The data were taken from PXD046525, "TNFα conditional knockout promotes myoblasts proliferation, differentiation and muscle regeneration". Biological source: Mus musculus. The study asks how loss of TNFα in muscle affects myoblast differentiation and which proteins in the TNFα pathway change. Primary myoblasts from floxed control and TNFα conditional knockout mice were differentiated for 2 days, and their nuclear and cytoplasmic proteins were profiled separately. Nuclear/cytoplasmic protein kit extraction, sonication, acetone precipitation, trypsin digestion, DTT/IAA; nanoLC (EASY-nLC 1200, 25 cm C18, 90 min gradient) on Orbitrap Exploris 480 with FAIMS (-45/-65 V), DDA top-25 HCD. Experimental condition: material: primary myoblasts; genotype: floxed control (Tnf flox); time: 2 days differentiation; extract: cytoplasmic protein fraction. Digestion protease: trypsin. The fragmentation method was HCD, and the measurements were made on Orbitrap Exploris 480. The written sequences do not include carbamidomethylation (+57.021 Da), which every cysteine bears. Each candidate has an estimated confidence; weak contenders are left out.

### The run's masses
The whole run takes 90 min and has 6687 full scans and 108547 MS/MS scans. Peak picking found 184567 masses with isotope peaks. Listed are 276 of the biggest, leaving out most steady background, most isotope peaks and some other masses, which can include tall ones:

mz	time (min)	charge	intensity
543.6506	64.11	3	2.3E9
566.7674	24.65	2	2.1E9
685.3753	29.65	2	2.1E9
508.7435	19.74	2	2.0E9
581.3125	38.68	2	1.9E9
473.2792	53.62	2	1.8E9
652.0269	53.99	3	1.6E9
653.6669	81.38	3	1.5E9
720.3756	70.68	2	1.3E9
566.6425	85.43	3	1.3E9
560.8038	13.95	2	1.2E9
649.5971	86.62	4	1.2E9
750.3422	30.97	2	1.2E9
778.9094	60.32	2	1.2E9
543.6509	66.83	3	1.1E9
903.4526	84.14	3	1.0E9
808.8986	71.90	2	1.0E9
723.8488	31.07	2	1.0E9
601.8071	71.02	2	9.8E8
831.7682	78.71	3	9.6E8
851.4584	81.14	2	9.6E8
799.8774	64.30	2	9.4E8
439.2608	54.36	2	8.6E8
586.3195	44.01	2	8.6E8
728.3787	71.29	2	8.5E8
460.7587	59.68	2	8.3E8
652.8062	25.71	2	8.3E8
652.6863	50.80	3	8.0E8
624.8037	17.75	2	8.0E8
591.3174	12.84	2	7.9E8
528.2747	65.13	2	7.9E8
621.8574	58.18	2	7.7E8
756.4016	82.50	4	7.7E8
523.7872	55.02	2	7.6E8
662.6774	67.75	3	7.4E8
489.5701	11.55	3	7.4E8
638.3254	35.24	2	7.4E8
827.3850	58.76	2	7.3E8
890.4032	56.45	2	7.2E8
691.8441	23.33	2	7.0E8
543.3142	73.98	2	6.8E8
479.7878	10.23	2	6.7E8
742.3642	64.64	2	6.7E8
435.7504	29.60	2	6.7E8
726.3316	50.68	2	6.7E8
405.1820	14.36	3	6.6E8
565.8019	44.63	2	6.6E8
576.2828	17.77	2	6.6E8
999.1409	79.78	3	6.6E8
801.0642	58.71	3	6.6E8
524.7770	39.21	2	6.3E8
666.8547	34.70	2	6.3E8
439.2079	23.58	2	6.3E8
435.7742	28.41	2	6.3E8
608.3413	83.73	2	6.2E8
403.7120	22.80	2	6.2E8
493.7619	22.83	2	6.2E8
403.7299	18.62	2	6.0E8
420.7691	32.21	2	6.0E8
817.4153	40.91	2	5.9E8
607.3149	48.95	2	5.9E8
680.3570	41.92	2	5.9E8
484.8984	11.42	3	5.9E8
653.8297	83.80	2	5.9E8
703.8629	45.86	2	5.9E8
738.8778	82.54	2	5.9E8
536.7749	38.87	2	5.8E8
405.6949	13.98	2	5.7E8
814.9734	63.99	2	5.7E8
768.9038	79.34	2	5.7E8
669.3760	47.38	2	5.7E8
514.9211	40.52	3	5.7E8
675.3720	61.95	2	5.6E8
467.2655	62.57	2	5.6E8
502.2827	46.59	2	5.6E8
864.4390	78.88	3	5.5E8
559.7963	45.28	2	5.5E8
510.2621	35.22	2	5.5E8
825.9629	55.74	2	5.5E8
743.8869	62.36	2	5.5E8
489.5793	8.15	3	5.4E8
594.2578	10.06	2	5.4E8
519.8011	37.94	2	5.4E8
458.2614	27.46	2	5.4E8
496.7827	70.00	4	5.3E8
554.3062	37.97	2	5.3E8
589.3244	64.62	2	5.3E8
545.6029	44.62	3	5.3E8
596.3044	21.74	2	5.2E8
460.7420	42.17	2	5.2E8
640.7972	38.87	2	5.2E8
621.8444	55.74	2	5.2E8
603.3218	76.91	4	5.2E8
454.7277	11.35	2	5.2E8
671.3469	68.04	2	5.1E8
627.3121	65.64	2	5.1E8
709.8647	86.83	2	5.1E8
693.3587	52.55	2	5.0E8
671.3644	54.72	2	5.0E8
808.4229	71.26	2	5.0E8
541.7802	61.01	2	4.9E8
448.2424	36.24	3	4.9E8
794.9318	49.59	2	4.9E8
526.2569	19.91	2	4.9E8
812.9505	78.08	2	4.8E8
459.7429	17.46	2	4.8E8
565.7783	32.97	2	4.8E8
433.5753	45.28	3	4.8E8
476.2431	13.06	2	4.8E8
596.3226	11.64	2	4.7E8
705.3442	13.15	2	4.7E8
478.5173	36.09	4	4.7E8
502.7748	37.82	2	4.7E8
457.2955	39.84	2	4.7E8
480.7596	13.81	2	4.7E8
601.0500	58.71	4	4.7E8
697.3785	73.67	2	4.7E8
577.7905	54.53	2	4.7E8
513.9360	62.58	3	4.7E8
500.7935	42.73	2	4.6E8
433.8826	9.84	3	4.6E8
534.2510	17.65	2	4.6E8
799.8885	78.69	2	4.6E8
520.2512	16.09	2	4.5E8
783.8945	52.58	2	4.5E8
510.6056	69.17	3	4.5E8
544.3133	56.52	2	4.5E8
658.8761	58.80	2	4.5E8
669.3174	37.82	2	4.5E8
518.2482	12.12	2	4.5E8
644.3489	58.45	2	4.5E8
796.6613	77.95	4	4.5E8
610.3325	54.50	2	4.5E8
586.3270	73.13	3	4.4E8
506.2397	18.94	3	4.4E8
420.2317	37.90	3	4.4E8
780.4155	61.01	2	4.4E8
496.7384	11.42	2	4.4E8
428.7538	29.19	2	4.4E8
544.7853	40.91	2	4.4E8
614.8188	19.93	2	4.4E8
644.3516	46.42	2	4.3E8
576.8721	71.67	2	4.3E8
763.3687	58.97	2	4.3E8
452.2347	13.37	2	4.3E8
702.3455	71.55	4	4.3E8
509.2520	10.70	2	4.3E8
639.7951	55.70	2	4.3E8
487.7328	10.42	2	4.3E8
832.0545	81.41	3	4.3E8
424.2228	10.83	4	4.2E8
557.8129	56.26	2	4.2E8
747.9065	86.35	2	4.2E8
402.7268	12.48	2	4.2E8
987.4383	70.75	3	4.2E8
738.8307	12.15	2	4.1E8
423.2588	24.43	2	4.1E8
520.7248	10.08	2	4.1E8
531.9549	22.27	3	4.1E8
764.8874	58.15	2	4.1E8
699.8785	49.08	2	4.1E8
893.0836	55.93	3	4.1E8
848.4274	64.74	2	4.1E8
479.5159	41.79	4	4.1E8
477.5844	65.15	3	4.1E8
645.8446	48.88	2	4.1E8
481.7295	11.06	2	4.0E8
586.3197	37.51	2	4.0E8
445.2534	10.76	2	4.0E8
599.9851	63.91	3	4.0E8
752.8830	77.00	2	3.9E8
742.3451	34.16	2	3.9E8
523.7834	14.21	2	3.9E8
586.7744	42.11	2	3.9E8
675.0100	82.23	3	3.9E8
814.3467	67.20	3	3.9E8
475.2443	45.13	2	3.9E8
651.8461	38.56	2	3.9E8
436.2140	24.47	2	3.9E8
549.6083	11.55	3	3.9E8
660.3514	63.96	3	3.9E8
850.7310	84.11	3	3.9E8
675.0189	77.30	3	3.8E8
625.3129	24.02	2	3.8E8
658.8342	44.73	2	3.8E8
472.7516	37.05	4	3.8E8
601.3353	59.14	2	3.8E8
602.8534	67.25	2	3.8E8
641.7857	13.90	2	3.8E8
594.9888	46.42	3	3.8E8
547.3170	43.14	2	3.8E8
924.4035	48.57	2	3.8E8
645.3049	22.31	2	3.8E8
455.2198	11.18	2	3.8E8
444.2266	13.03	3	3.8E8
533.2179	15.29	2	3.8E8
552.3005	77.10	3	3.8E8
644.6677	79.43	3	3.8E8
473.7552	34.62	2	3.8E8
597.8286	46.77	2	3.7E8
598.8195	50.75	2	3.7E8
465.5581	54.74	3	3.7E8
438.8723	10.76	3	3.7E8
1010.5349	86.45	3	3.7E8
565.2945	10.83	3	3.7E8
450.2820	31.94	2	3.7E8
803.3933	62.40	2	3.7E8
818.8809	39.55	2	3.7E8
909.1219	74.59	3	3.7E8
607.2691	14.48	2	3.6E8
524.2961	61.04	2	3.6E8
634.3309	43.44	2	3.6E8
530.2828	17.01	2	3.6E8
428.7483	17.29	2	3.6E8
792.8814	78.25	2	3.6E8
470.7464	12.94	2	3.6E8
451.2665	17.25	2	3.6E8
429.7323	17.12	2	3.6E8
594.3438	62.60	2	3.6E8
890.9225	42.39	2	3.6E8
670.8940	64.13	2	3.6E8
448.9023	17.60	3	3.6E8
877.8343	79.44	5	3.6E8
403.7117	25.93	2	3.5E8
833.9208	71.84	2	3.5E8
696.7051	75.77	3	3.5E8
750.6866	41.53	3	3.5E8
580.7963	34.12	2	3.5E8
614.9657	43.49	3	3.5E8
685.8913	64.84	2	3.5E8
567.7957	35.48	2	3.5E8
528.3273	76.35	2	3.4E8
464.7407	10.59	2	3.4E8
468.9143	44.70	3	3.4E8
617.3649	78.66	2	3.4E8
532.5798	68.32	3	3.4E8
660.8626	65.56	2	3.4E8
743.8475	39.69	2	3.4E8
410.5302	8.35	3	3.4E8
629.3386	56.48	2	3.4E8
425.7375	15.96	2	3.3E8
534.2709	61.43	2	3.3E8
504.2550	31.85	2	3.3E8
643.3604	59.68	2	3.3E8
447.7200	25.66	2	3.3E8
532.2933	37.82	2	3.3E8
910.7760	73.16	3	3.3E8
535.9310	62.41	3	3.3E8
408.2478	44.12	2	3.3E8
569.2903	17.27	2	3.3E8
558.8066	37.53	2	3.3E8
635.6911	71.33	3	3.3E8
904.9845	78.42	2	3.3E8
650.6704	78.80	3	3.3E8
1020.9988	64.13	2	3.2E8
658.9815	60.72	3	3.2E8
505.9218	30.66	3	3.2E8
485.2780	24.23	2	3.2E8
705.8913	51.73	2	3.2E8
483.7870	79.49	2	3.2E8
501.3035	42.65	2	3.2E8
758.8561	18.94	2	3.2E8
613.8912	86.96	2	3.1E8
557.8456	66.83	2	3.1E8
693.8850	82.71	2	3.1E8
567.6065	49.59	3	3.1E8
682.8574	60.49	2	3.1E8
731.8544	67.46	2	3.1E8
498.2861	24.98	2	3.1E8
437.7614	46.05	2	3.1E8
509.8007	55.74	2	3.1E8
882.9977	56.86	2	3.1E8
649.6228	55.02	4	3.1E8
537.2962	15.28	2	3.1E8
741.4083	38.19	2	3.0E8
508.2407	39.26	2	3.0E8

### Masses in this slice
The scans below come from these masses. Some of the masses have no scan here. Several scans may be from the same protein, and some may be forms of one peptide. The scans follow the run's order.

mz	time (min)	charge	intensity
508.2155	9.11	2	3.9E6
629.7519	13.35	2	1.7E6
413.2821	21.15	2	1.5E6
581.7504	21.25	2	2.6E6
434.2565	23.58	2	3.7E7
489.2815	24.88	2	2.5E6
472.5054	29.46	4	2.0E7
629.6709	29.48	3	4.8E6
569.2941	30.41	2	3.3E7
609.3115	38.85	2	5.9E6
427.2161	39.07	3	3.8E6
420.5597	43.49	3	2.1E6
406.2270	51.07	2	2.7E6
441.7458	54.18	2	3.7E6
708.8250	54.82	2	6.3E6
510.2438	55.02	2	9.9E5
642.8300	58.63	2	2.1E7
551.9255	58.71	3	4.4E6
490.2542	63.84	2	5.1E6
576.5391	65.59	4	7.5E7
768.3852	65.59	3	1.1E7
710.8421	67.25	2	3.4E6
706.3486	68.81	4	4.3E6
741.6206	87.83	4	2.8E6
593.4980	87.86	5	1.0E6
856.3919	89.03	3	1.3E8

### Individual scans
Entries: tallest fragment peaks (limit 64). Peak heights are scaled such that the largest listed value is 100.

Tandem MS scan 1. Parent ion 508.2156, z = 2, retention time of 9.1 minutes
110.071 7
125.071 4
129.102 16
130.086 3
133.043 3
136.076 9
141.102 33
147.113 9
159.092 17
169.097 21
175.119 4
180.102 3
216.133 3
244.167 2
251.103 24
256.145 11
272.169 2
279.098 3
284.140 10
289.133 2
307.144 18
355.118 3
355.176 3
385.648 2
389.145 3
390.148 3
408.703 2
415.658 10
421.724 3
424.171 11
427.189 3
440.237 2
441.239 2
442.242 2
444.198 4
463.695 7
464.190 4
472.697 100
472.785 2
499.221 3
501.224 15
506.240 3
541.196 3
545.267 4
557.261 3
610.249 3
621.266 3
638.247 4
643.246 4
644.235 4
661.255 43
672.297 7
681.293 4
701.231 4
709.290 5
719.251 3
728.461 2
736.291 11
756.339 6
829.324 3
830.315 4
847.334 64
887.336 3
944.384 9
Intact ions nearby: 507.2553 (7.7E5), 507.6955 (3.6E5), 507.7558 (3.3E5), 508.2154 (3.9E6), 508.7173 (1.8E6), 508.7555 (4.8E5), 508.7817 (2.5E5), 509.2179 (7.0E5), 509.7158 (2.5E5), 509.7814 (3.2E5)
Possible identities:
1. APWCGHCK 99%
Fragment matches:
m/z 147.113: y(1)
m/z 307.144: y(2)
m/z 444.198: y(3)
m/z 501.224: y(4)
m/z 661.255: y(5)
m/z 847.334: y(6)
m/z 424.171: y(6)^2
m/z 944.384: y(7)
m/z 472.697: y(7)^2
m/z 169.097: b(2)
m/z 355.176: b(3)
m/z 709.290: b(6)
m/z 129.102: y(1)-H2O
m/z 130.086: y(1)-NH3
m/z 289.133: y(2)-H2O
m/z 644.235: y(5)-NH3
m/z 830.315: y(6)-NH3
m/z 415.658: y(6)-NH3^2
m/z 141.102: a(2)
m/z 681.293: a(6)
m/z 256.145: int PW-CO
m/z 284.140: int PW
m/z 355.118: int CGH
m/z 541.196: int WCGH
m/z 638.247: int PWCGH
m/z 110.071: imm H
m/z 133.043: imm C(cam)
m/z 159.092: imm W

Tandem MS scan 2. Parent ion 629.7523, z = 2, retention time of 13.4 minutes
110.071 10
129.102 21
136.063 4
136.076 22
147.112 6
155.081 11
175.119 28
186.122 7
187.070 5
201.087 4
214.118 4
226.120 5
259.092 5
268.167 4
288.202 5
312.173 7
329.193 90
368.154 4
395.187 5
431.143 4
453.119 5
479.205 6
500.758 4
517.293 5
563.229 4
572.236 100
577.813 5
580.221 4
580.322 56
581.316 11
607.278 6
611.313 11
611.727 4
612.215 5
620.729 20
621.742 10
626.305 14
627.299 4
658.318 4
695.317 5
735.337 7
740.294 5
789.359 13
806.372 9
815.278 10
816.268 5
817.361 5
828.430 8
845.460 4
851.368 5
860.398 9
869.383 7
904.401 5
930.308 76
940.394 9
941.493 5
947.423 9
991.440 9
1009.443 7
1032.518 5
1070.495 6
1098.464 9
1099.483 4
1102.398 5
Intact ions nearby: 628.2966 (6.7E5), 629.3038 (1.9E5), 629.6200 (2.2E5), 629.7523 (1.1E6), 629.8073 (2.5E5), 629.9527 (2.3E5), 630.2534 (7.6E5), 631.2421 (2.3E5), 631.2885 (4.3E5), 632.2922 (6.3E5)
Possible identities: unidentified

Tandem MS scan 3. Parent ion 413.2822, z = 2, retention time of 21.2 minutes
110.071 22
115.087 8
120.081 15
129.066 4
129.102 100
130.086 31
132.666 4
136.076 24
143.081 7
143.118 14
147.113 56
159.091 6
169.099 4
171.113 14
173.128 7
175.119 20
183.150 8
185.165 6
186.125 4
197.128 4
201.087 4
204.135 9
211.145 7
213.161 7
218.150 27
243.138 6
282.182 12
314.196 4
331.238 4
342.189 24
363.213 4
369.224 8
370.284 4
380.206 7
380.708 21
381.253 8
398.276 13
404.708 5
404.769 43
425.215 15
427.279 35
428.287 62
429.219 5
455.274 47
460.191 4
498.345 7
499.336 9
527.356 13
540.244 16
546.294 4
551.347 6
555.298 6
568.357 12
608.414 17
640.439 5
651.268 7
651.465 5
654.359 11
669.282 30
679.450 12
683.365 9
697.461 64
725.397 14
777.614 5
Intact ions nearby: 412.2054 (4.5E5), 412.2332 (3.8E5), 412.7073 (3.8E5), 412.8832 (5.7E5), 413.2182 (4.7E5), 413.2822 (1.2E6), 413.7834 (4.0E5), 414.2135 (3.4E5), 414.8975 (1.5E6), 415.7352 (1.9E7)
Possible identities:
1. KGIVPLAK 99%
Fragment matches:
m/z 147.113: y(1)
m/z 218.150: y(2)
m/z 331.238: y(3)
m/z 428.287: y(4)
m/z 527.356: y(5)
m/z 640.439: y(6)
m/z 697.461: y(7)
m/z 186.125: b(2)
m/z 398.276: b(4)
m/z 608.414: b(6)
m/z 679.450: b(7)
m/z 129.102: y(1)-H2O
m/z 130.086: y(1)-NH3
m/z 169.099: b(2)-NH3
m/z 282.182: b(3)-NH3
m/z 381.253: b(4)-NH3
m/z 370.284: a(4)
m/z 404.769: prec-NH3^2

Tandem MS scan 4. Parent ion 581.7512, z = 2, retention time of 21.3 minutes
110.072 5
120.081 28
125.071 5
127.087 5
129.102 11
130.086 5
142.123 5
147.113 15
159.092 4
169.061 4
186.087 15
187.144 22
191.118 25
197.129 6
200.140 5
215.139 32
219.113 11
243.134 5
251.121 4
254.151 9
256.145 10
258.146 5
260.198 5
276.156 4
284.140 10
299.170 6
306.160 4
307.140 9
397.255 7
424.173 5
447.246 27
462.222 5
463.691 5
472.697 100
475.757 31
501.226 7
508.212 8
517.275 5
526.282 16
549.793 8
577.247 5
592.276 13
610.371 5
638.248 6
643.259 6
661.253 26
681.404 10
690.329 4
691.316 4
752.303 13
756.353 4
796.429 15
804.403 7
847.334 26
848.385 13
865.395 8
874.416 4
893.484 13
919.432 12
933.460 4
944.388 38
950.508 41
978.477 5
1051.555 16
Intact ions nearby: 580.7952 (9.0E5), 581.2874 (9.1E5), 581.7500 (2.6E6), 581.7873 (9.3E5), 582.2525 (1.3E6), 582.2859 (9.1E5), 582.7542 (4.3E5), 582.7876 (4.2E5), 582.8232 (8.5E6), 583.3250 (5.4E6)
Compared with scan 1, this peptide measures about 147.07 Da heavier. Shared peaks include that scan's y(1), y(2), y(4), y(5), y(6), y(6)^2, y(7) and y(7)^2.
Possible identities:
1. FAPWCGHCK 99%
Fragment matches:
m/z 147.113: y(1)
m/z 307.140: y(2)
m/z 501.226: y(4)
m/z 661.253: y(5)
m/z 847.334: y(6)
m/z 424.173: y(6)^2
m/z 944.388: y(7)
m/z 472.697: y(7)^2
m/z 508.212: y(8)^2
m/z 219.113: b(2)
m/z 129.102: y(1)-H2O
m/z 130.086: y(1)-NH3
m/z 191.118: a(2)
m/z 638.248: int PWCGH
m/z 110.072: imm H
m/z 120.081: imm F
m/z 159.092: imm W

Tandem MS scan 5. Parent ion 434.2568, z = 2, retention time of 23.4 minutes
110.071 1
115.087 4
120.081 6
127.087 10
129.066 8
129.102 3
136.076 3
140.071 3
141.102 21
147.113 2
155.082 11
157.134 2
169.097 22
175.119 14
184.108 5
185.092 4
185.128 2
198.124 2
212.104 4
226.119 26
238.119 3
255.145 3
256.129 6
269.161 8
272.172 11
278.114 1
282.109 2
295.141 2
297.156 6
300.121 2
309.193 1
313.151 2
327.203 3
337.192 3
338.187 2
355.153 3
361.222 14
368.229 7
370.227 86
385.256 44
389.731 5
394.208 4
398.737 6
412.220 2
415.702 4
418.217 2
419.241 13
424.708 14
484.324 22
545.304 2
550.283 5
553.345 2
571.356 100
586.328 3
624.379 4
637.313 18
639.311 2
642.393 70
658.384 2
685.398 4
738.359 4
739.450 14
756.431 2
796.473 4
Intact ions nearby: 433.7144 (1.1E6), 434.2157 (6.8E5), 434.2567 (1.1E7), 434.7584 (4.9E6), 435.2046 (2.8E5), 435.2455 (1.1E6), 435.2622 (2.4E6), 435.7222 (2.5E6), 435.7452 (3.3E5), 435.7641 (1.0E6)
Possible identities:
1. AGPASVPLR 98%
Fragment matches:
m/z 175.119: y(1)
m/z 385.256: y(3)
m/z 484.324: y(4)
m/z 571.356: y(5)
m/z 642.393: y(6)
m/z 739.450: y(7)
m/z 370.227: y(7)^2
m/z 796.473: y(8)
m/z 398.737: y(8)^2
m/z 129.066: b(2)
m/z 226.119: b(3)
m/z 297.156: b(4)
m/z 368.229: y(3)-NH3
m/z 553.345: y(5)-H2O
m/z 624.379: y(6)-H2O
m/z 361.222: y(7)-H2O^2
m/z 389.731: y(8)-H2O^2
m/z 198.124: a(3)
m/z 269.161: a(4)
m/z 127.087: int GP-CO
m/z 141.102: int PA-CO
m/z 155.082: int GP
m/z 169.097: int PA
m/z 238.119: int PAS-H2O
m/z 256.129: int PAS
m/z 313.151: int GPAS

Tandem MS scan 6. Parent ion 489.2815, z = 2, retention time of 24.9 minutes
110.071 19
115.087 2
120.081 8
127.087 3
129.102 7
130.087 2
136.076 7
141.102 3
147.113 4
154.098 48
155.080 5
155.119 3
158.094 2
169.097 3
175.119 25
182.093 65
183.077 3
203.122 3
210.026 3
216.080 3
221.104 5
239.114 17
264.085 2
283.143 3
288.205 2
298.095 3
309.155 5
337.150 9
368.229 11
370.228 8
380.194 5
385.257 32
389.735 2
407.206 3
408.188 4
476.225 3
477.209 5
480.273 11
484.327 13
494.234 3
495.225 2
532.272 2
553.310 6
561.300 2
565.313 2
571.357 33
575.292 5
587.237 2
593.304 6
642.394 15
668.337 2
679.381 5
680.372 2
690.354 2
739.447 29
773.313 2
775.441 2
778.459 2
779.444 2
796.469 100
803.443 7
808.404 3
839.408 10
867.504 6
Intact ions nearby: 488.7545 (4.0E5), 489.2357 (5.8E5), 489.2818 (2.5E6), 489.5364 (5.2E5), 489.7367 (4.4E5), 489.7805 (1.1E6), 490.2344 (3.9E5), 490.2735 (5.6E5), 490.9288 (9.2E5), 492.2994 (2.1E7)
Possible identities: no reliable match

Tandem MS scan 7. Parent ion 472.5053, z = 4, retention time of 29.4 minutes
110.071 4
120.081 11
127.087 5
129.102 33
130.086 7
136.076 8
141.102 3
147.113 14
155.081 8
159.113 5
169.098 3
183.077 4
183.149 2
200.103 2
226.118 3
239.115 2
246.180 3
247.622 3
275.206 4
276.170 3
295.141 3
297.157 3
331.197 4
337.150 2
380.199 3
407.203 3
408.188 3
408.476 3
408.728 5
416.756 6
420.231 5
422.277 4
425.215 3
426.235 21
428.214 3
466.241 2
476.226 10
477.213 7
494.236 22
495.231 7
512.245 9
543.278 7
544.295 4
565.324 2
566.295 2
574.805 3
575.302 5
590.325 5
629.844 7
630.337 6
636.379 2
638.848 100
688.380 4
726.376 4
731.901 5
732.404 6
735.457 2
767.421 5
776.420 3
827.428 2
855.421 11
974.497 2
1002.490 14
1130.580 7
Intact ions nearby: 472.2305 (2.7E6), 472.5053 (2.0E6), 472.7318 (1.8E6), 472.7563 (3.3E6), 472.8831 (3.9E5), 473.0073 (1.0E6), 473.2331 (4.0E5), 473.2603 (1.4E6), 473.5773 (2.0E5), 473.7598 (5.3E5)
Possible identities:
1. QAGPASVPLRTEEEFKK 99%
Fragment matches:
m/z 147.113: y(1)
m/z 275.206: y(2)
m/z 422.277: y(3)
m/z 590.325: y(9)^2
m/z 638.848: y(10)^2
m/z 426.235: y(10)^3
m/z 688.380: y(11)^2
m/z 731.901: y(12)^2
m/z 767.421: y(13)^2
m/z 544.295: y(14)^3
m/z 408.476: y(14)^4
m/z 200.103: b(2)
m/z 425.215: b(5)
m/z 512.245: b(6)
m/z 129.102: y(1)-H2O
m/z 130.086: y(1)-NH3
m/z 629.844: y(10)-H2O^2
m/z 630.337: y(10)-NH3^2
m/z 183.077: b(2)-NH3
m/z 239.115: b(3)-H2O
m/z 337.150: b(4)-NH3
m/z 407.203: b(5)-H2O
m/z 408.188: b(5)-NH3
m/z 494.236: b(6)-H2O
m/z 127.087: int GP-CO
m/z 141.102: int PA-CO
m/z 155.081: int GP
m/z 169.098: int PA
m/z 226.118: int AGP
m/z 276.170: int FK
m/z 297.157: int AGPA
m/z 726.376: int PLRTEE
m/z 120.081: imm F
m/z 408.728: y(14)^4 13C
m/z 732.404: y(12)^2 13C

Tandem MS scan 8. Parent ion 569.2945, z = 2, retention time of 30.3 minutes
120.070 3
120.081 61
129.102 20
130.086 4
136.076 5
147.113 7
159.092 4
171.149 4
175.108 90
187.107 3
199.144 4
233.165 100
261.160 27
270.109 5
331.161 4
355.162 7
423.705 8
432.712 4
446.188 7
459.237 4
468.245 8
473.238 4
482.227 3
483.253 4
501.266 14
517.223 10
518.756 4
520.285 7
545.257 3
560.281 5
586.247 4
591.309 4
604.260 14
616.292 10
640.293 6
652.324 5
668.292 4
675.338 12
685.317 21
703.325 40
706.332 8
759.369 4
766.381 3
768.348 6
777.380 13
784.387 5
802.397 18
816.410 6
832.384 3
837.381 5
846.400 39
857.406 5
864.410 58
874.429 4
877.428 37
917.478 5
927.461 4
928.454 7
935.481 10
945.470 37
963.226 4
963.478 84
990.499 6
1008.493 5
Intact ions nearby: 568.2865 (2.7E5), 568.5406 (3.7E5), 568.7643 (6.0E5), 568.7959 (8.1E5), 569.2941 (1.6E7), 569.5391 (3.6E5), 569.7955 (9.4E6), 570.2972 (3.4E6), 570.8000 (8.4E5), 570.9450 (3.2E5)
Possible identities:
1. FISDKDASVVG 99%
Fragment matches:
m/z 175.108: y(2)
m/z 877.428: y(9)
m/z 990.499: y(10)
m/z 261.160: b(2)
m/z 591.309: b(5)
m/z 706.332: b(6)
m/z 777.380: b(7)
m/z 864.410: b(8)
m/z 432.712: b(8)^2
m/z 963.478: b(9)
m/z 759.369: b(7)-H2O
m/z 846.400: b(8)-H2O
m/z 423.705: b(8)-H2O^2
m/z 945.470: b(9)-H2O
m/z 473.238: b(9)-H2O^2
m/z 233.165: a(2)
m/z 935.481: a(9)
m/z 560.281: prec-H2O^2
m/z 171.149: int VV-CO
m/z 187.107: int SV
m/z 199.144: int VV
m/z 331.161: int SDK
m/z 446.188: int SDKD
m/z 120.081: imm F

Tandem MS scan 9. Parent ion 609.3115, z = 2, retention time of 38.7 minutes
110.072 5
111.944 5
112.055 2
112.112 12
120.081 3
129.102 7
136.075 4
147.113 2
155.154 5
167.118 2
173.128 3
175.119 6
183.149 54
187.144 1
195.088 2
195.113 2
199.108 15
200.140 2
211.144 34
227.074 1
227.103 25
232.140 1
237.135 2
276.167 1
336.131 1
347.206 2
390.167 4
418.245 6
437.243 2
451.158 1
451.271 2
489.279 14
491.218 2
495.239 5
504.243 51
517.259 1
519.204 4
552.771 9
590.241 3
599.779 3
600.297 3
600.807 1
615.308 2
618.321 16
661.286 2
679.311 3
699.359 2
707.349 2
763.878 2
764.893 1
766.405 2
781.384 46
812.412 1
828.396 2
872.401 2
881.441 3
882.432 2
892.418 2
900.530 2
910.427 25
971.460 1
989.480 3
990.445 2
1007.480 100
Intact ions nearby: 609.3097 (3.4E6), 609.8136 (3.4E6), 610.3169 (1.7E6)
Possible identities:
1. [+26.0157]-LAPEYEAAATR 50%
2. another sequence or form 50%
Fragment matches:
m/z 175.119: y(1)
m/z 276.167: y(2)
m/z 347.206: y(3)
m/z 418.245: y(4)
m/z 489.279: y(5)
m/z 618.321: y(6)
m/z 781.384: y(7)
m/z 910.427: y(8)
m/z 1007.480: y(9)
m/z 504.243: y(9)^2
m/z 211.144: b(2)
m/z 437.243: b(4)
m/z 892.418: y(8)-H2O
m/z 990.445: y(9)-NH3
m/z 495.239: y(9)-H2O^2
m/z 112.112: a(1)
m/z 183.149: a(2)
m/z 199.108: int PE-CO
m/z 227.103: int PE
m/z 390.167: int PEY
m/z 661.286: int PEYEAA
m/z 136.075: imm Y

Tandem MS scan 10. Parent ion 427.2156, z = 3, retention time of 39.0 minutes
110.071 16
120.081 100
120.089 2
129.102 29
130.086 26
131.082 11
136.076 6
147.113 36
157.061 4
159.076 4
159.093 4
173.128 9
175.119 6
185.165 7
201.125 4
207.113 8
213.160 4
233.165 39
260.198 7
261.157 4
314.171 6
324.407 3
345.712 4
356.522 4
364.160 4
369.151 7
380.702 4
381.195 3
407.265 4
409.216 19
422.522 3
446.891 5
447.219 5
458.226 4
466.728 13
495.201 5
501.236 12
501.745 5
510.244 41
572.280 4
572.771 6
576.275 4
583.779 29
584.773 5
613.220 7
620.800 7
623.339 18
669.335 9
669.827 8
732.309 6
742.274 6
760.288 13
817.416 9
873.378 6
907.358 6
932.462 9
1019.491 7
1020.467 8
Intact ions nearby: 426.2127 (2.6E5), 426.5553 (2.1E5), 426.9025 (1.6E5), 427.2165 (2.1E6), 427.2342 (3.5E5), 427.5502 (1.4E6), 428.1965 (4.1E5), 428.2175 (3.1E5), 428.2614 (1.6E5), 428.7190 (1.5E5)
Possible identities:
1. LFSDGHSEFLK 99%
Fragment matches:
m/z 147.113: y(1)
m/z 260.198: y(2)
m/z 407.265: y(3)
m/z 623.339: y(5)
m/z 380.702: y(6)^2
m/z 817.416: y(7)
m/z 409.216: y(7)^2
m/z 932.462: y(8)
m/z 466.728: y(8)^2
m/z 1019.491: y(9)
m/z 510.244: y(9)^2
m/z 583.779: y(10)^2
m/z 261.157: b(2)
m/z 873.378: b(8)
m/z 129.102: y(1)-H2O
m/z 130.086: y(1)-NH3
m/z 501.236: y(9)-H2O^2
m/z 233.165: a(2)
m/z 110.071: imm H
m/z 120.081: imm F

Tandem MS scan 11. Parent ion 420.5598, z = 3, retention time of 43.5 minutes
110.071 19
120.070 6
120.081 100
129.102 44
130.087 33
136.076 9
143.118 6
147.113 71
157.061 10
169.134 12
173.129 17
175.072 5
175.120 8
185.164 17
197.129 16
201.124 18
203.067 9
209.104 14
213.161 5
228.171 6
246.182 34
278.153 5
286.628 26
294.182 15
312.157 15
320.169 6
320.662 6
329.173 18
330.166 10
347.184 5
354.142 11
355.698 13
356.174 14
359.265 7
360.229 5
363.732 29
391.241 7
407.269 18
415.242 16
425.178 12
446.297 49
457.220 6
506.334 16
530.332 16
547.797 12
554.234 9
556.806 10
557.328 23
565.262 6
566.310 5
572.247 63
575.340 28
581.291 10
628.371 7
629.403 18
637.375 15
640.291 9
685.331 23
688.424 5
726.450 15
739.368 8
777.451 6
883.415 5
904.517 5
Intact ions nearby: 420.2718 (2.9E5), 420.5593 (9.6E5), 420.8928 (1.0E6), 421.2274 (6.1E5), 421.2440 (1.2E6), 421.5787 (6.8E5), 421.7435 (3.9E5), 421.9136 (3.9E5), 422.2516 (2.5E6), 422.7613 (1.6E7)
Possible identities:
1. FAHTN[+0.9840]IESLVK 99%
Fragment matches:
m/z 147.113: y(1)
m/z 246.182: y(2)
m/z 359.265: y(3)
m/z 446.297: y(4)
m/z 575.340: y(5)
m/z 688.424: y(6)
m/z 556.806: y(10)^2
m/z 356.174: b(3)
m/z 457.220: b(4)
m/z 572.247: b(5)
m/z 286.628: b(5)^2
m/z 685.331: b(6)
m/z 129.102: y(1)-H2O
m/z 130.087: y(1)-NH3
m/z 228.171: y(2)-H2O
m/z 557.328: y(5)-H2O
m/z 547.797: y(10)-H2O^2
m/z 554.234: b(5)-H2O
m/z 173.129: int SL-CO
m/z 185.164: int LV-CO
m/z 201.124: int SL
m/z 209.104: int AH
m/z 213.161: int LV
m/z 312.157: int TN[+0.9840]I-H2O
m/z 330.166: int TN[+0.9840]I
m/z 354.142: int HTN[+0.9840]
m/z 425.178: int AHTN[+0.9840]
m/z 110.071: imm H
m/z 120.081: imm F

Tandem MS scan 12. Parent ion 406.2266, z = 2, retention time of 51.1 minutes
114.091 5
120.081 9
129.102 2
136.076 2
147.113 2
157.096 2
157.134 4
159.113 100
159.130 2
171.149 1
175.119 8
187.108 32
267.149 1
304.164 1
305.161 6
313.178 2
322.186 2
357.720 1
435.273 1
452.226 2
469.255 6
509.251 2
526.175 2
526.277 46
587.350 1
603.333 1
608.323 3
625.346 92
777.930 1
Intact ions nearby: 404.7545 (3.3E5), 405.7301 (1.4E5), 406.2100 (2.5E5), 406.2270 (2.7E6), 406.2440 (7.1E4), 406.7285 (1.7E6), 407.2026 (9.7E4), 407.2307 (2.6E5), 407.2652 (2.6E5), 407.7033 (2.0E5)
Possible identities:
1. SVVGFFR 99%
Fragment matches:
m/z 175.119: y(1)
m/z 322.186: y(2)
m/z 469.255: y(3)
m/z 526.277: y(4)
m/z 625.346: y(5)
m/z 313.178: y(5)^2
m/z 187.108: b(2)
m/z 305.161: y(2)-NH3
m/z 452.226: y(3)-NH3
m/z 509.251: y(4)-NH3
m/z 608.323: y(5)-NH3
m/z 159.113: a(2)
m/z 129.102: int VG-CO
m/z 157.096: int VG
m/z 304.164: int VGF
m/z 120.081: imm F

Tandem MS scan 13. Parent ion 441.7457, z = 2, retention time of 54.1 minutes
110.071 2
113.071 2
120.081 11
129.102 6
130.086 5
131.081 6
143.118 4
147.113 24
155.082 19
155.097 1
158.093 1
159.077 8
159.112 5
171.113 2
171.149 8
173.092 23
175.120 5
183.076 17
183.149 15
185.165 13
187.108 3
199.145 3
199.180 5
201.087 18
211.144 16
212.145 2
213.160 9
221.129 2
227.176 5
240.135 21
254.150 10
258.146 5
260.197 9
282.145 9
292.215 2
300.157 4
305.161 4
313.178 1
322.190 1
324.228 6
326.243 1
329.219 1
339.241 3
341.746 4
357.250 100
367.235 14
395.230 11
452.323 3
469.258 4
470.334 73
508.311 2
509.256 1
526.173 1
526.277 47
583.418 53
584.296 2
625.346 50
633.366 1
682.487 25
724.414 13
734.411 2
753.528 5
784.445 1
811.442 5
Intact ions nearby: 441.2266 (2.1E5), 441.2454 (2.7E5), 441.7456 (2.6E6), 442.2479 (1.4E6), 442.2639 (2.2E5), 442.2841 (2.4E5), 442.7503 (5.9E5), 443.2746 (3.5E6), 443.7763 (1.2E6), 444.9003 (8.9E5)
Compared with scan 12, the neutral mass is about 71.04 Da heavier. Recurring here: that scan's y(1), y(2), y(3), y(4), y(5) and y(5)^2. Shifted by that mass: that scan's b(2) to 258.146 (b(3) here).
Possible identities:
1. ASVVGFFR 99%
Fragment matches:
m/z 175.120: y(1)
m/z 322.190: y(2)
m/z 469.258: y(3)
m/z 526.277: y(4)
m/z 625.346: y(5)
m/z 313.178: y(5)^2
m/z 724.414: y(6)
m/z 811.442: y(7)
m/z 159.077: b(2)
m/z 258.146: b(3)
m/z 158.093: y(1)-NH3
m/z 305.161: y(2)-NH3
m/z 509.256: y(4)-NH3
m/z 240.135: b(3)-H2O
m/z 131.081: a(2)
m/z 120.081: imm F

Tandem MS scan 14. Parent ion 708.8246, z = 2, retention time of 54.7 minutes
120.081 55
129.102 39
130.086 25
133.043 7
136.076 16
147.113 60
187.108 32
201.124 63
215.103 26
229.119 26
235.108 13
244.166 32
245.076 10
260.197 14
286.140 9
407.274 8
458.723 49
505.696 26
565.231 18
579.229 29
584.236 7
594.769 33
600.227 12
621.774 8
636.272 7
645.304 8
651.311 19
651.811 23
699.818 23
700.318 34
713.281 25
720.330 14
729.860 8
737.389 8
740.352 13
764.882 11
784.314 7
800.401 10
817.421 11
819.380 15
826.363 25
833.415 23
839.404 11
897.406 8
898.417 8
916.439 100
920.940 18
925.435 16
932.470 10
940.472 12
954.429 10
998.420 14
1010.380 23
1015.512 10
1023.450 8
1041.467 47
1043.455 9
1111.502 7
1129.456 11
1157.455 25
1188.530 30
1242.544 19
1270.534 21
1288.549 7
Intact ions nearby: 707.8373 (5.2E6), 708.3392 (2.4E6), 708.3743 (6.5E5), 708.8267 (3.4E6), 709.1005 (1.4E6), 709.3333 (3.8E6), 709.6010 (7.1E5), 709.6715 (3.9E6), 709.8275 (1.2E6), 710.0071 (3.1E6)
Against scan 10, the neutral mass is about 137.01 Da heavier. Shared peaks include scan 10's y(1), y(2) and y(7). Shifted by that mass: scan 10's b(8) to 1010.380 (b(9) here).
Possible identities:
1. DLFSDGHSEFLK + a sodium ion in place of a proton (+21.982 Da) (site open) 90%
Fragment matches:
m/z 147.113: y(1)
m/z 260.197: y(2)
m/z 817.421: y(7)
m/z 954.429: y(8)
m/z 1041.467: y(9)
m/z 1188.530: y(10)
m/z 594.769: y(10)^2
m/z 651.311: y(11)^2
m/z 229.119: b(2)
m/z 600.227: b(5)
m/z 1010.380: b(9)
m/z 505.696: b(9)^2
m/z 1157.455: b(10)
m/z 579.229: b(10)^2
m/z 1270.534: b(11)
m/z 129.102: y(1)-H2O
m/z 130.086: y(1)-NH3
m/z 800.401: y(7)-NH3
m/z 1023.450: y(9)-H2O
m/z 201.124: a(2)
m/z 1129.456: a(10)
m/z 1242.544: a(11)
m/z 699.818: prec-H2O^2
m/z 700.318: prec-NH3^2
m/z 235.108: int FS
m/z 120.081: imm F
m/z 651.811: y(11)^2 13C

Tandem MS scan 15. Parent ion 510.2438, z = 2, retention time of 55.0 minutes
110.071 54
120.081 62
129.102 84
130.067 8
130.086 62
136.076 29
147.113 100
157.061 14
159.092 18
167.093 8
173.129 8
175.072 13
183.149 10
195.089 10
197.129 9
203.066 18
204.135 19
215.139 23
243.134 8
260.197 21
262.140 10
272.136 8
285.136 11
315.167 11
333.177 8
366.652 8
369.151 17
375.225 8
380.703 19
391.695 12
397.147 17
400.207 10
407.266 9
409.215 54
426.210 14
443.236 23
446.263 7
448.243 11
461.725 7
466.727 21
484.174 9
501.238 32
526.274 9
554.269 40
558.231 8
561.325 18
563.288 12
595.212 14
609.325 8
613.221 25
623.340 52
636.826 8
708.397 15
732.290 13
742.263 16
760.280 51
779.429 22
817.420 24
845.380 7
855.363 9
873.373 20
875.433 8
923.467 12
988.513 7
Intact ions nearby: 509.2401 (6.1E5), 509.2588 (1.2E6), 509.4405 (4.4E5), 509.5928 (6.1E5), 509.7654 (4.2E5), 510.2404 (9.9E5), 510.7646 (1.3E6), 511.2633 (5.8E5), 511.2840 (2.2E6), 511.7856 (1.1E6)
Compared with scan 10, this peptide measures about 260.15 Da lighter. Recurring here: scan 10's y(1), y(2), y(3), y(5), y(6)^2, y(7), y(7)^2 and y(8)^2. Shifted by that mass: scan 10's b(8) to 613.221 (b(6) here).
Possible identities:
1. SDGHSEFLK 99%
Fragment matches:
m/z 147.113: y(1)
m/z 260.197: y(2)
m/z 407.266: y(3)
m/z 623.340: y(5)
m/z 380.703: y(6)^2
m/z 817.420: y(7)
m/z 409.215: y(7)^2
m/z 466.727: y(8)^2
m/z 203.066: b(2)
m/z 397.147: b(4)
m/z 484.174: b(5)
m/z 613.221: b(6)
m/z 873.373: b(8)
m/z 129.102: y(1)-H2O
m/z 130.086: y(1)-NH3
m/z 400.207: y(7)-H2O^2
m/z 595.212: b(6)-H2O
m/z 855.363: b(8)-H2O
m/z 175.072: a(2)
m/z 369.151: a(4)
m/z 845.380: a(8)
m/z 501.238: prec-H2O^2
m/z 167.093: int GH-CO
m/z 195.089: int GH
m/z 110.071: imm H
m/z 120.081: imm F

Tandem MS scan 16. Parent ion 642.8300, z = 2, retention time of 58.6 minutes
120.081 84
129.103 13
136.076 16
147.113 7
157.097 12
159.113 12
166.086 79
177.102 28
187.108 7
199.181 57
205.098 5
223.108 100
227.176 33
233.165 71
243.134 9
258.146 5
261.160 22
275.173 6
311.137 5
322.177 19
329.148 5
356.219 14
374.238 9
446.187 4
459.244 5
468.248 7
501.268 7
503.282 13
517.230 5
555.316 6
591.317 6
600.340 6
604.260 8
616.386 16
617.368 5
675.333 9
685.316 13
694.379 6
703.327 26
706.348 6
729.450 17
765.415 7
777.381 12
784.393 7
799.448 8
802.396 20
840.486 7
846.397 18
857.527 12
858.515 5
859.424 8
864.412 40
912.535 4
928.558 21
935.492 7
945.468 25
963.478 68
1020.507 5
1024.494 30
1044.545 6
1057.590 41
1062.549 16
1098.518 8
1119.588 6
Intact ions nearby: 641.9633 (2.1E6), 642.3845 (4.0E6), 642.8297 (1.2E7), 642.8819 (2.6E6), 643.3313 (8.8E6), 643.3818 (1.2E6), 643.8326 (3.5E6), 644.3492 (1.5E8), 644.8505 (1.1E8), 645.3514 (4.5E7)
Relative to scan 8, the neutral mass is about 147.07 Da heavier. Shared peaks include scan 8's b(2), b(5), b(6), b(7), b(8) and b(9). Shifted by that mass: that scan's y(2) to 322.177 (y(3) here), y(9) to 1024.494 (y(10) here).
Possible identities:
1. FISDKDASVVGF 99%
Fragment matches:
m/z 166.086: y(1)
m/z 223.108: y(2)
m/z 322.177: y(3)
m/z 1024.494: y(10)
m/z 261.160: b(2)
m/z 591.317: b(5)
m/z 706.348: b(6)
m/z 777.381: b(7)
m/z 864.412: b(8)
m/z 963.478: b(9)
m/z 1062.549: b(10)
m/z 205.098: y(2)-H2O
m/z 846.397: b(8)-H2O
m/z 945.468: b(9)-H2O
m/z 1044.545: b(10)-H2O
m/z 233.165: a(2)
m/z 935.492: a(9)
m/z 129.103: int VG-CO
m/z 157.097: int VG
m/z 159.113: int SV-CO
m/z 187.108: int SV
m/z 258.146: int ASV
m/z 446.187: int SDKD
m/z 120.081: imm F

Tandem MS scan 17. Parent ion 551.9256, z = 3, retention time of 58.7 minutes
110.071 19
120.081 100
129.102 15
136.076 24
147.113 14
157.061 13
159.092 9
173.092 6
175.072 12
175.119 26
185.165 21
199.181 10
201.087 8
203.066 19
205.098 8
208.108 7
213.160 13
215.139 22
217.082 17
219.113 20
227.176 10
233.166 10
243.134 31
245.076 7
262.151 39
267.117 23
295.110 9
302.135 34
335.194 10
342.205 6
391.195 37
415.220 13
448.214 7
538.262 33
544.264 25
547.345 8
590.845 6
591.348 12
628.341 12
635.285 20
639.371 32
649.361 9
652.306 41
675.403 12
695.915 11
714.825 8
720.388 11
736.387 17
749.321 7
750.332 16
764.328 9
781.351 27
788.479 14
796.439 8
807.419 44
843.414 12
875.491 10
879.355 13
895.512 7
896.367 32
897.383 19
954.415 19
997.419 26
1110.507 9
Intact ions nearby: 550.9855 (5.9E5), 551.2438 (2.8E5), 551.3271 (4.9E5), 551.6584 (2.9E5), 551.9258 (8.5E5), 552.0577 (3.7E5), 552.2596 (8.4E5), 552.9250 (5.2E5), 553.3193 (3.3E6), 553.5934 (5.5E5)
Possible identities:
1. SDVLELTDENFESR 99%
Fragment matches:
m/z 175.119: y(1)
m/z 262.151: y(2)
m/z 391.195: y(3)
m/z 538.262: y(4)
m/z 652.306: y(5)
m/z 781.351: y(6)
m/z 896.367: y(7)
m/z 997.419: y(8)
m/z 1110.507: y(9)
m/z 203.066: b(2)
m/z 302.135: b(3)
m/z 415.220: b(4)
m/z 544.264: b(5)
m/z 635.285: y(5)-NH3
m/z 764.328: y(6)-NH3
m/z 879.355: y(7)-NH3
m/z 175.072: a(2)
m/z 185.165: int VL-CO
m/z 213.160: int VL
m/z 215.139: int LT
m/z 217.082: int TD
m/z 243.134: int LE
m/z 245.076: int DE
m/z 342.205: int VLE
m/z 120.081: imm F

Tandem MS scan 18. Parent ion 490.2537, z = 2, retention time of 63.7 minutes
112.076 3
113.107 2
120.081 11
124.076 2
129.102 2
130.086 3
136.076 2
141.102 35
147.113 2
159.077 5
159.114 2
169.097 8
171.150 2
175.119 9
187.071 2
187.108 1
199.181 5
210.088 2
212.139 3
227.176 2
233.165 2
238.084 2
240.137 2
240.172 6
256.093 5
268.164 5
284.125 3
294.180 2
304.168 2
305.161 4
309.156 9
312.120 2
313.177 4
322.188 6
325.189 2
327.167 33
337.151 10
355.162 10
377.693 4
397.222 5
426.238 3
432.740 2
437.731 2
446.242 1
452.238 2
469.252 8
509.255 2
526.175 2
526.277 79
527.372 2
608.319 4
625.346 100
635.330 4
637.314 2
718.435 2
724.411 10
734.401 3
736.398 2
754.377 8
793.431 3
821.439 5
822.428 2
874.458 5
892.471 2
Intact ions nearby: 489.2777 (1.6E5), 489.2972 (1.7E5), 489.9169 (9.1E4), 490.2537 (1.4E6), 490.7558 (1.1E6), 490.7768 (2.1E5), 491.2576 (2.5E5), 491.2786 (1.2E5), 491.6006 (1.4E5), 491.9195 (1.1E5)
Compared with scan 13, this peptide measures about 97.02 Da heavier. Shared peaks include that scan's y(1), y(2), y(3), y(4), y(5), y(5)^2 and y(6). Moved by the same mass: that scan's b(2) to 256.093 (b(3) here), b(3) to 355.162 (b(4) here).
Possible identities:
1. DAS[-18.0106]VVGFFR 90%
Fragment matches:
m/z 175.119: y(1)
m/z 322.188: y(2)
m/z 469.252: y(3)
m/z 526.277: y(4)
m/z 625.346: y(5)
m/z 313.177: y(5)^2
m/z 724.411: y(6)
m/z 793.431: y(7)
m/z 397.222: y(7)^2
m/z 432.740: y(8)^2
m/z 187.071: b(2)
m/z 256.093: b(3)
m/z 355.162: b(4)
m/z 305.161: y(2)-NH3
m/z 509.255: y(4)-NH3
m/z 608.319: y(5)-NH3
m/z 238.084: b(3)-H2O
m/z 337.151: b(4)-H2O
m/z 159.077: a(2)
m/z 327.167: a(4)
m/z 141.102: int S[-18.0106]V-CO
m/z 169.097: int S[-18.0106]V
m/z 268.164: int S[-18.0106]VV
m/z 304.168: int VGF
m/z 325.189: int S[-18.0106]VVG
m/z 120.081: imm F

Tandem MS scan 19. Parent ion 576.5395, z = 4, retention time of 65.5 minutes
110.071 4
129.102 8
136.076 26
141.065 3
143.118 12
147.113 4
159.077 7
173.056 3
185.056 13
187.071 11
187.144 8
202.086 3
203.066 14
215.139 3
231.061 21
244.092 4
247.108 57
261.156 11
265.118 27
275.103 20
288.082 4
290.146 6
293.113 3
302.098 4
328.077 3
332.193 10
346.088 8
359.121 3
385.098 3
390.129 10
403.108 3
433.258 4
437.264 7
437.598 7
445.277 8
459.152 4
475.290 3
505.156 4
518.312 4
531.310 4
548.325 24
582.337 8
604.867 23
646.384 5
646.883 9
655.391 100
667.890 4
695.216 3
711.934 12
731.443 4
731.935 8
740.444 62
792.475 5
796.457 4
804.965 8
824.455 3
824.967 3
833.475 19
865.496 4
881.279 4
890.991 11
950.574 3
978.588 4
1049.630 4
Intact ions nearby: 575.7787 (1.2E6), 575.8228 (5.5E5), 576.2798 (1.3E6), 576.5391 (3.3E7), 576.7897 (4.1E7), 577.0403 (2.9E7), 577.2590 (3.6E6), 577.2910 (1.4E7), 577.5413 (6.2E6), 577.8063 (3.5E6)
Possible identities:
1. EYDDN[+0.9840]GEGITIFRPLHLANK 99%
Fragment matches:
m/z 147.113: y(1)
m/z 261.156: y(2)
m/z 332.193: y(3)
m/z 445.277: y(4)
m/z 582.337: y(5)
m/z 792.475: y(7)
m/z 548.325: y(9)^2
m/z 604.867: y(10)^2
m/z 655.391: y(11)^2
m/z 437.264: y(11)^3
m/z 711.934: y(12)^2
m/z 740.444: y(13)^2
m/z 804.965: y(14)^2
m/z 833.475: y(15)^2
m/z 890.991: y(16)^2
m/z 293.113: b(2)
m/z 695.216: b(6)
m/z 881.279: b(8)
m/z 129.102: y(1)-H2O
m/z 646.384: y(11)-H2O^2
m/z 646.883: y(11)-NH3^2
m/z 731.443: y(13)-H2O^2
m/z 731.935: y(13)-NH3^2
m/z 796.457: y(14)-NH3^2
m/z 824.967: y(15)-NH3^2
m/z 275.103: b(2)-H2O
m/z 390.129: b(3)-H2O
m/z 505.156: b(4)-H2O
m/z 265.118: a(2)
m/z 159.077: int GE-CO
m/z 173.056: int N[+0.9840]G
m/z 187.071: int GE
m/z 187.144: int IT-CO
m/z 203.066: int DD-CO
m/z 215.139: int IT
m/z 231.061: int DD
m/z 244.092: int GEG
m/z 288.082: int DN[+0.9840]G
m/z 302.098: int N[+0.9840]GE
m/z 346.088: int DDN[+0.9840]
m/z 359.121: int N[+0.9840]GEG
m/z 403.108: int DDN[+0.9840]G
m/z 475.290: int ITIF
m/z 518.312: int TIFR
m/z 110.071: imm H
m/z 136.076: imm Y
m/z 437.598: y(11)^3 13C

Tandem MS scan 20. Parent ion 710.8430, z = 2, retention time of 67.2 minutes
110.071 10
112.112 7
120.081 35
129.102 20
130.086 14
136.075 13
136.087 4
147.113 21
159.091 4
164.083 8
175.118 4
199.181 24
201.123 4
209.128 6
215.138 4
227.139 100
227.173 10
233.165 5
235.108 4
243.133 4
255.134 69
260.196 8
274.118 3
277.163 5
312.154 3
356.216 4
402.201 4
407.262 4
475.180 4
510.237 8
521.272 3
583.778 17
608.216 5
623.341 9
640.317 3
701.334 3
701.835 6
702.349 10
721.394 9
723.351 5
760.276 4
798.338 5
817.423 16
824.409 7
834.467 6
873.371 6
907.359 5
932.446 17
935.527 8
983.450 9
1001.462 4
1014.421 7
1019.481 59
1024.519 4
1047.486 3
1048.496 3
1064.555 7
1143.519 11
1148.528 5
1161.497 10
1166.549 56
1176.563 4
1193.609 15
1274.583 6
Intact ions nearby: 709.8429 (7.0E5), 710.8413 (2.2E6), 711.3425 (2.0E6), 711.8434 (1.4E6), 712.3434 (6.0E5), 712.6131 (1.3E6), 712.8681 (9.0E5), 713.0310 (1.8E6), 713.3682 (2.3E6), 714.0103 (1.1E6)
Relative to scan 14, this peptide measures about 4.04 Da heavier. The peaks in common include scan 14's y(1), y(2) and y(7). Moved by the same mass: that scan's b(9) to 1014.421, b(10) to 1161.497, b(11) to 1274.583.
Possible identities:
1. [+26.0157]-DLFSDGHSEFLK 65%
2. another sequence or form 35%
Fragment matches:
m/z 147.113: y(1)
m/z 260.196: y(2)
m/z 407.262: y(3)
m/z 623.341: y(5)
m/z 817.423: y(7)
m/z 932.446: y(8)
m/z 1019.481: y(9)
m/z 510.237: y(9)^2
m/z 1166.549: y(10)
m/z 583.778: y(10)^2
m/z 640.317: y(11)^2
m/z 255.134: b(2)
m/z 402.201: b(3)
m/z 798.338: b(7)
m/z 1014.421: b(9)
m/z 1161.497: b(10)
m/z 1274.583: b(11)
m/z 129.102: y(1)-H2O
m/z 130.086: y(1)-NH3
m/z 1001.462: y(9)-H2O
m/z 1148.528: y(10)-H2O
m/z 227.139: a(2)
m/z 701.835: prec-H2O^2
m/z 235.108: int FS
m/z 110.071: imm H
m/z 120.081: imm F

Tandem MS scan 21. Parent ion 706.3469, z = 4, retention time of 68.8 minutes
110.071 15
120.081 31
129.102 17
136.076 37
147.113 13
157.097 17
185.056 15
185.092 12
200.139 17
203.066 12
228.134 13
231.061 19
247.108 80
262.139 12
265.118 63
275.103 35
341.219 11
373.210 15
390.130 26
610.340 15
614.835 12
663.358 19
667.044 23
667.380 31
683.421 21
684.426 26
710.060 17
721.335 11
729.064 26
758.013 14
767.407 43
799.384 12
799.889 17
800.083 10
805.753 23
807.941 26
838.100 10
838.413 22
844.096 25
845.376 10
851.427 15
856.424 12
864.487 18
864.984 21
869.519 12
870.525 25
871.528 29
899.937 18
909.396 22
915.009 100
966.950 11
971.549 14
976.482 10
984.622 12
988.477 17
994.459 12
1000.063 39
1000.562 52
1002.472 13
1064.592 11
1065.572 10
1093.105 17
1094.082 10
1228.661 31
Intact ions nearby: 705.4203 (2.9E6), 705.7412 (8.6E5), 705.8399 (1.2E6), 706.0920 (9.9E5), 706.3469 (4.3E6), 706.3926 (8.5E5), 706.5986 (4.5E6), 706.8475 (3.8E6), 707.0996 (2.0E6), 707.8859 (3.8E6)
Relative to scan 19, this peptide measures about 519.23 Da heavier. Shared peaks include scan 19's y(1). Moved by the same mass, divided by the ion's charge: scan 19's y(3) to 851.427 (y(7) here), y(9)^2 to 807.941 (y(13)^2 here), y(10)^2 to 864.487 (y(14)^2 here), y(11)^2 to 915.009 (y(15)^2 here), y(11)^3 to 610.340 (y(15)^3 here).
Possible identities:
1. EYDDN[+0.9840]GEGITIFRPLHLANKFEDK 95%
Fragment matches:
m/z 147.113: y(1)
m/z 262.139: y(2)
m/z 851.427: y(7)
m/z 807.941: y(13)^2
m/z 864.487: y(14)^2
m/z 915.009: y(15)^2
m/z 610.340: y(15)^3
m/z 971.549: y(16)^2
m/z 1000.063: y(17)^2
m/z 667.044: y(17)^3
m/z 1064.592: y(18)^2
m/z 710.060: y(18)^3
m/z 1093.105: y(19)^2
m/z 729.064: y(19)^3
m/z 767.407: y(20)^3
m/z 805.753: y(21)^3
m/z 844.096: y(22)^3
m/z 129.102: y(1)-H2O
m/z 275.103: b(2)-H2O
m/z 390.130: b(3)-H2O
m/z 265.118: a(2)
m/z 203.066: int DD-CO
m/z 231.061: int DD
m/z 110.071: imm H
m/z 120.081: imm F
m/z 136.076: imm Y
m/z 667.380: y(17)^3 13C
m/z 864.984: y(14)^2 13C
m/z 1000.562: y(17)^2 13C

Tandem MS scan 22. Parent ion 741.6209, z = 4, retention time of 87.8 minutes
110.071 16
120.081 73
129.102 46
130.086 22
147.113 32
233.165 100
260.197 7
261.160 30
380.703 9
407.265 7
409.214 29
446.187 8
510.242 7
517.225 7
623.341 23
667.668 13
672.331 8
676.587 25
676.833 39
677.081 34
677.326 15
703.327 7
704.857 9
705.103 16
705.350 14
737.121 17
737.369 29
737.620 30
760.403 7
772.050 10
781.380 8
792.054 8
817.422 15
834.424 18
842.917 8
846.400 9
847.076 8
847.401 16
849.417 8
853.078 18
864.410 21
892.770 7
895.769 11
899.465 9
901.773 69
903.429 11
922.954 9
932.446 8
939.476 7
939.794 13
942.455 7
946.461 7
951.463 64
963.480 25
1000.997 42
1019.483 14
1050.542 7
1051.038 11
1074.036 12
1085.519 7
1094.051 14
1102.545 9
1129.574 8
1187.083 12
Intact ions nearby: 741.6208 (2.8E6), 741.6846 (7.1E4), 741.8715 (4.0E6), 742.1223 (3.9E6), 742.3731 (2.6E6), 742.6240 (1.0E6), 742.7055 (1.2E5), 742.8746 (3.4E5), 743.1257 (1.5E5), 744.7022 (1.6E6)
Compared with scan 16, the neutral mass is about 1678.81 Da heavier. Recurring here: that scan's b(2), b(8) and b(9).
Possible identities:
1. FISDKDASVVGFFRDLFSDGHSEFLK 99%
Fragment matches:
m/z 147.113: y(1)
m/z 260.197: y(2)
m/z 407.265: y(3)
m/z 623.341: y(5)
m/z 760.403: y(6)
m/z 380.703: y(6)^2
m/z 817.422: y(7)
m/z 409.214: y(7)^2
m/z 932.446: y(8)
m/z 1019.483: y(9)
m/z 510.242: y(9)^2
m/z 849.417: y(14)^2
m/z 922.954: y(15)^2
m/z 951.463: y(16)^2
m/z 1000.997: y(17)^2
m/z 667.668: y(17)^3
m/z 1050.542: y(18)^2
m/z 1094.051: y(19)^2
m/z 1129.574: y(20)^2
m/z 1187.083: y(21)^2
m/z 834.424: y(22)^3
m/z 901.773: y(24)^3
m/z 676.587: y(24)^4
m/z 939.476: y(25)^3
m/z 704.857: y(25)^4
m/z 261.160: b(2)
m/z 864.410: b(8)
m/z 963.480: b(9)
m/z 842.917: b(15)^2
m/z 899.465: b(16)^2
m/z 1074.036: b(19)^2
m/z 1102.545: b(20)^2
m/z 853.078: b(23)^3
m/z 939.794: b(25)^3
m/z 129.102: y(1)-H2O
m/z 130.086: y(1)-NH3
m/z 942.455: y(16)-H2O^2
m/z 846.400: b(8)-H2O
m/z 946.461: b(9)-NH3
m/z 233.165: a(2)
m/z 737.121: prec-H2O^4
m/z 737.369: prec-NH3^4
m/z 446.187: int SDKD
m/z 110.071: imm H
m/z 120.081: imm F
m/z 676.833: y(24)^4 13C
m/z 677.081: y(24)^4 13C2
m/z 677.326: y(24)^4 13C3
m/z 705.103: y(25)^4 13C
m/z 705.350: y(25)^4 13C2
m/z 737.620: prec-NH3^4 13C
m/z 1051.038: y(18)^2 13C

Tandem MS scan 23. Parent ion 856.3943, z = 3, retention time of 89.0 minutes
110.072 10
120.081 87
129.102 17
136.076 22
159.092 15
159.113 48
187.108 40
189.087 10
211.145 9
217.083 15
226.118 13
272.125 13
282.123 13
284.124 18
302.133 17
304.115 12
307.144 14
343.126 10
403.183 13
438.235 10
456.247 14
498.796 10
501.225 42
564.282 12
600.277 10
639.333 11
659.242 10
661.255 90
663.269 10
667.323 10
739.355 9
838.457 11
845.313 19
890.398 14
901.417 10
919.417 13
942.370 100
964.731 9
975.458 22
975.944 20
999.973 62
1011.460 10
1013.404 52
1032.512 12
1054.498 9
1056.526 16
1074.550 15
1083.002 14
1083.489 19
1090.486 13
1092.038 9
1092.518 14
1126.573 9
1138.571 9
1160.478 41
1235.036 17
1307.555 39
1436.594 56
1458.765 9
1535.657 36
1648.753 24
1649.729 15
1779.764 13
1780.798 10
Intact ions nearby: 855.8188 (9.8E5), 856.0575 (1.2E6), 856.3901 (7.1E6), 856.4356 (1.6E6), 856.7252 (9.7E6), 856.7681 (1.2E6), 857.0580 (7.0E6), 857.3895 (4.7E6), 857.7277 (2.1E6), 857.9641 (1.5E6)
Possible identities:
1. VSDTGSAGLMLVE[-18.0106]FFAP[+15.9949]WCGHCK 30%
2. VSDTGSAGLMLVE[-18.0106]FFAPW[+15.9949]CGHCK 10%
3. another sequence or form 60%
Fragment matches under the best match:
m/z 307.144: y(2)
m/z 501.225: y(4)
m/z 661.255: y(5)
m/z 663.269: y(10)^2
m/z 1436.594: y(11)
m/z 1535.657: y(12)
m/z 1648.753: y(13)
m/z 1779.764: y(14)
m/z 890.398: y(14)^2
m/z 975.458: y(16)^2
m/z 1054.498: y(18)^2
m/z 1083.002: y(19)^2
m/z 187.108: b(2)
m/z 302.133: b(3)
m/z 403.183: b(4)
m/z 919.417: b(10)
m/z 1032.512: b(11)
m/z 129.102: y(1)-H2O
m/z 284.124: b(3)-H2O
m/z 901.417: b(10)-H2O
m/z 159.113: a(2)
m/z 189.087: int DT-CO
m/z 217.083: int DT
m/z 304.115: int SDT
m/z 110.072: imm H
m/z 120.081: imm F
m/z 159.092: imm W

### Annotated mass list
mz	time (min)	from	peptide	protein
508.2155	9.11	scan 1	APWCGHCK	Pdia3 (or a close relative)
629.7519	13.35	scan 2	unlabelled	-
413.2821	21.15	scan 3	KGIVPLAK	Pdia3
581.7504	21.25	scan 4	FAPWCGHCK	Pdia3 (or a close relative)
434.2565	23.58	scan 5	AGPASVPLR	Pdia3
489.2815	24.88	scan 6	unlabelled	-
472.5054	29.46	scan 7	QAGPASVPLRTEEEFKK	Pdia3
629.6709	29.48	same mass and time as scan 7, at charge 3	QAGPASVPLRTEEEFKK	Pdia3
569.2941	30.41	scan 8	FISDKDASVVG	Pdia3
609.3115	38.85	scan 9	[+26.0157]-LAPEYEAAATR (uncertain)	Pdia3, if the peptide is right
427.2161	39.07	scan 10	LFSDGHSEFLK	Pdia3
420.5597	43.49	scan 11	FAHTN[+0.9840]IESLVK	Pdia3
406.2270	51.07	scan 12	SVVGFFR	Pdia3
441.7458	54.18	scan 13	ASVVGFFR	Pdia3
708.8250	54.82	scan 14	DLFSDGHSEFLK with a sodium ion in place of a proton (+21.982 Da) (unlocalised)	Pdia3
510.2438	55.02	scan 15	SDGHSEFLK	Pdia3
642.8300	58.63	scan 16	FISDKDASVVGF	Pdia3
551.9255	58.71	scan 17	SDVLELTDENFESR	Pdia3
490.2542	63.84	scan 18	DAS[-18.0106]VVGFFR	Pdia3
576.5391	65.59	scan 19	EYDDN[+0.9840]GEGITIFRPLHLANK	Pdia3
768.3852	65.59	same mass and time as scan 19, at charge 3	EYDDN[+0.9840]GEGITIFRPLHLANK	Pdia3
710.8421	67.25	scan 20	[+26.0157]-DLFSDGHSEFLK (uncertain)	Pdia3, if the peptide is right
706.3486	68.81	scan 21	EYDDN[+0.9840]GEGITIFRPLHLANKFEDK	Pdia3
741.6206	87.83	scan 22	FISDKDASVVGFFRDLFSDGHSEFLK	Pdia3
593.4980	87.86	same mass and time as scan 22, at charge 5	FISDKDASVVGFFRDLFSDGHSEFLK	Pdia3
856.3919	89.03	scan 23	VSDTGSAGLMLVE[-18.0106]FFAP[+15.9949]WCGHCK (only a guess)	Pdia3, if the peptide is right

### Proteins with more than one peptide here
- Scans 1, 3, 4, 5, 7, 8, 10, 11, 12, 13, 14, 15, 16, 17, 18, 19, 21 and 22: 18 peptides of Protein disulfide-isomerase A3 (Pdia3, P27773). These scans cover residues 25-38, 53-61, 75-82, 131-173 and 184-218 of its 505 residues. 2 of the peptides could also come from a close relative. Scans 9, 20 and 23 may belong here too.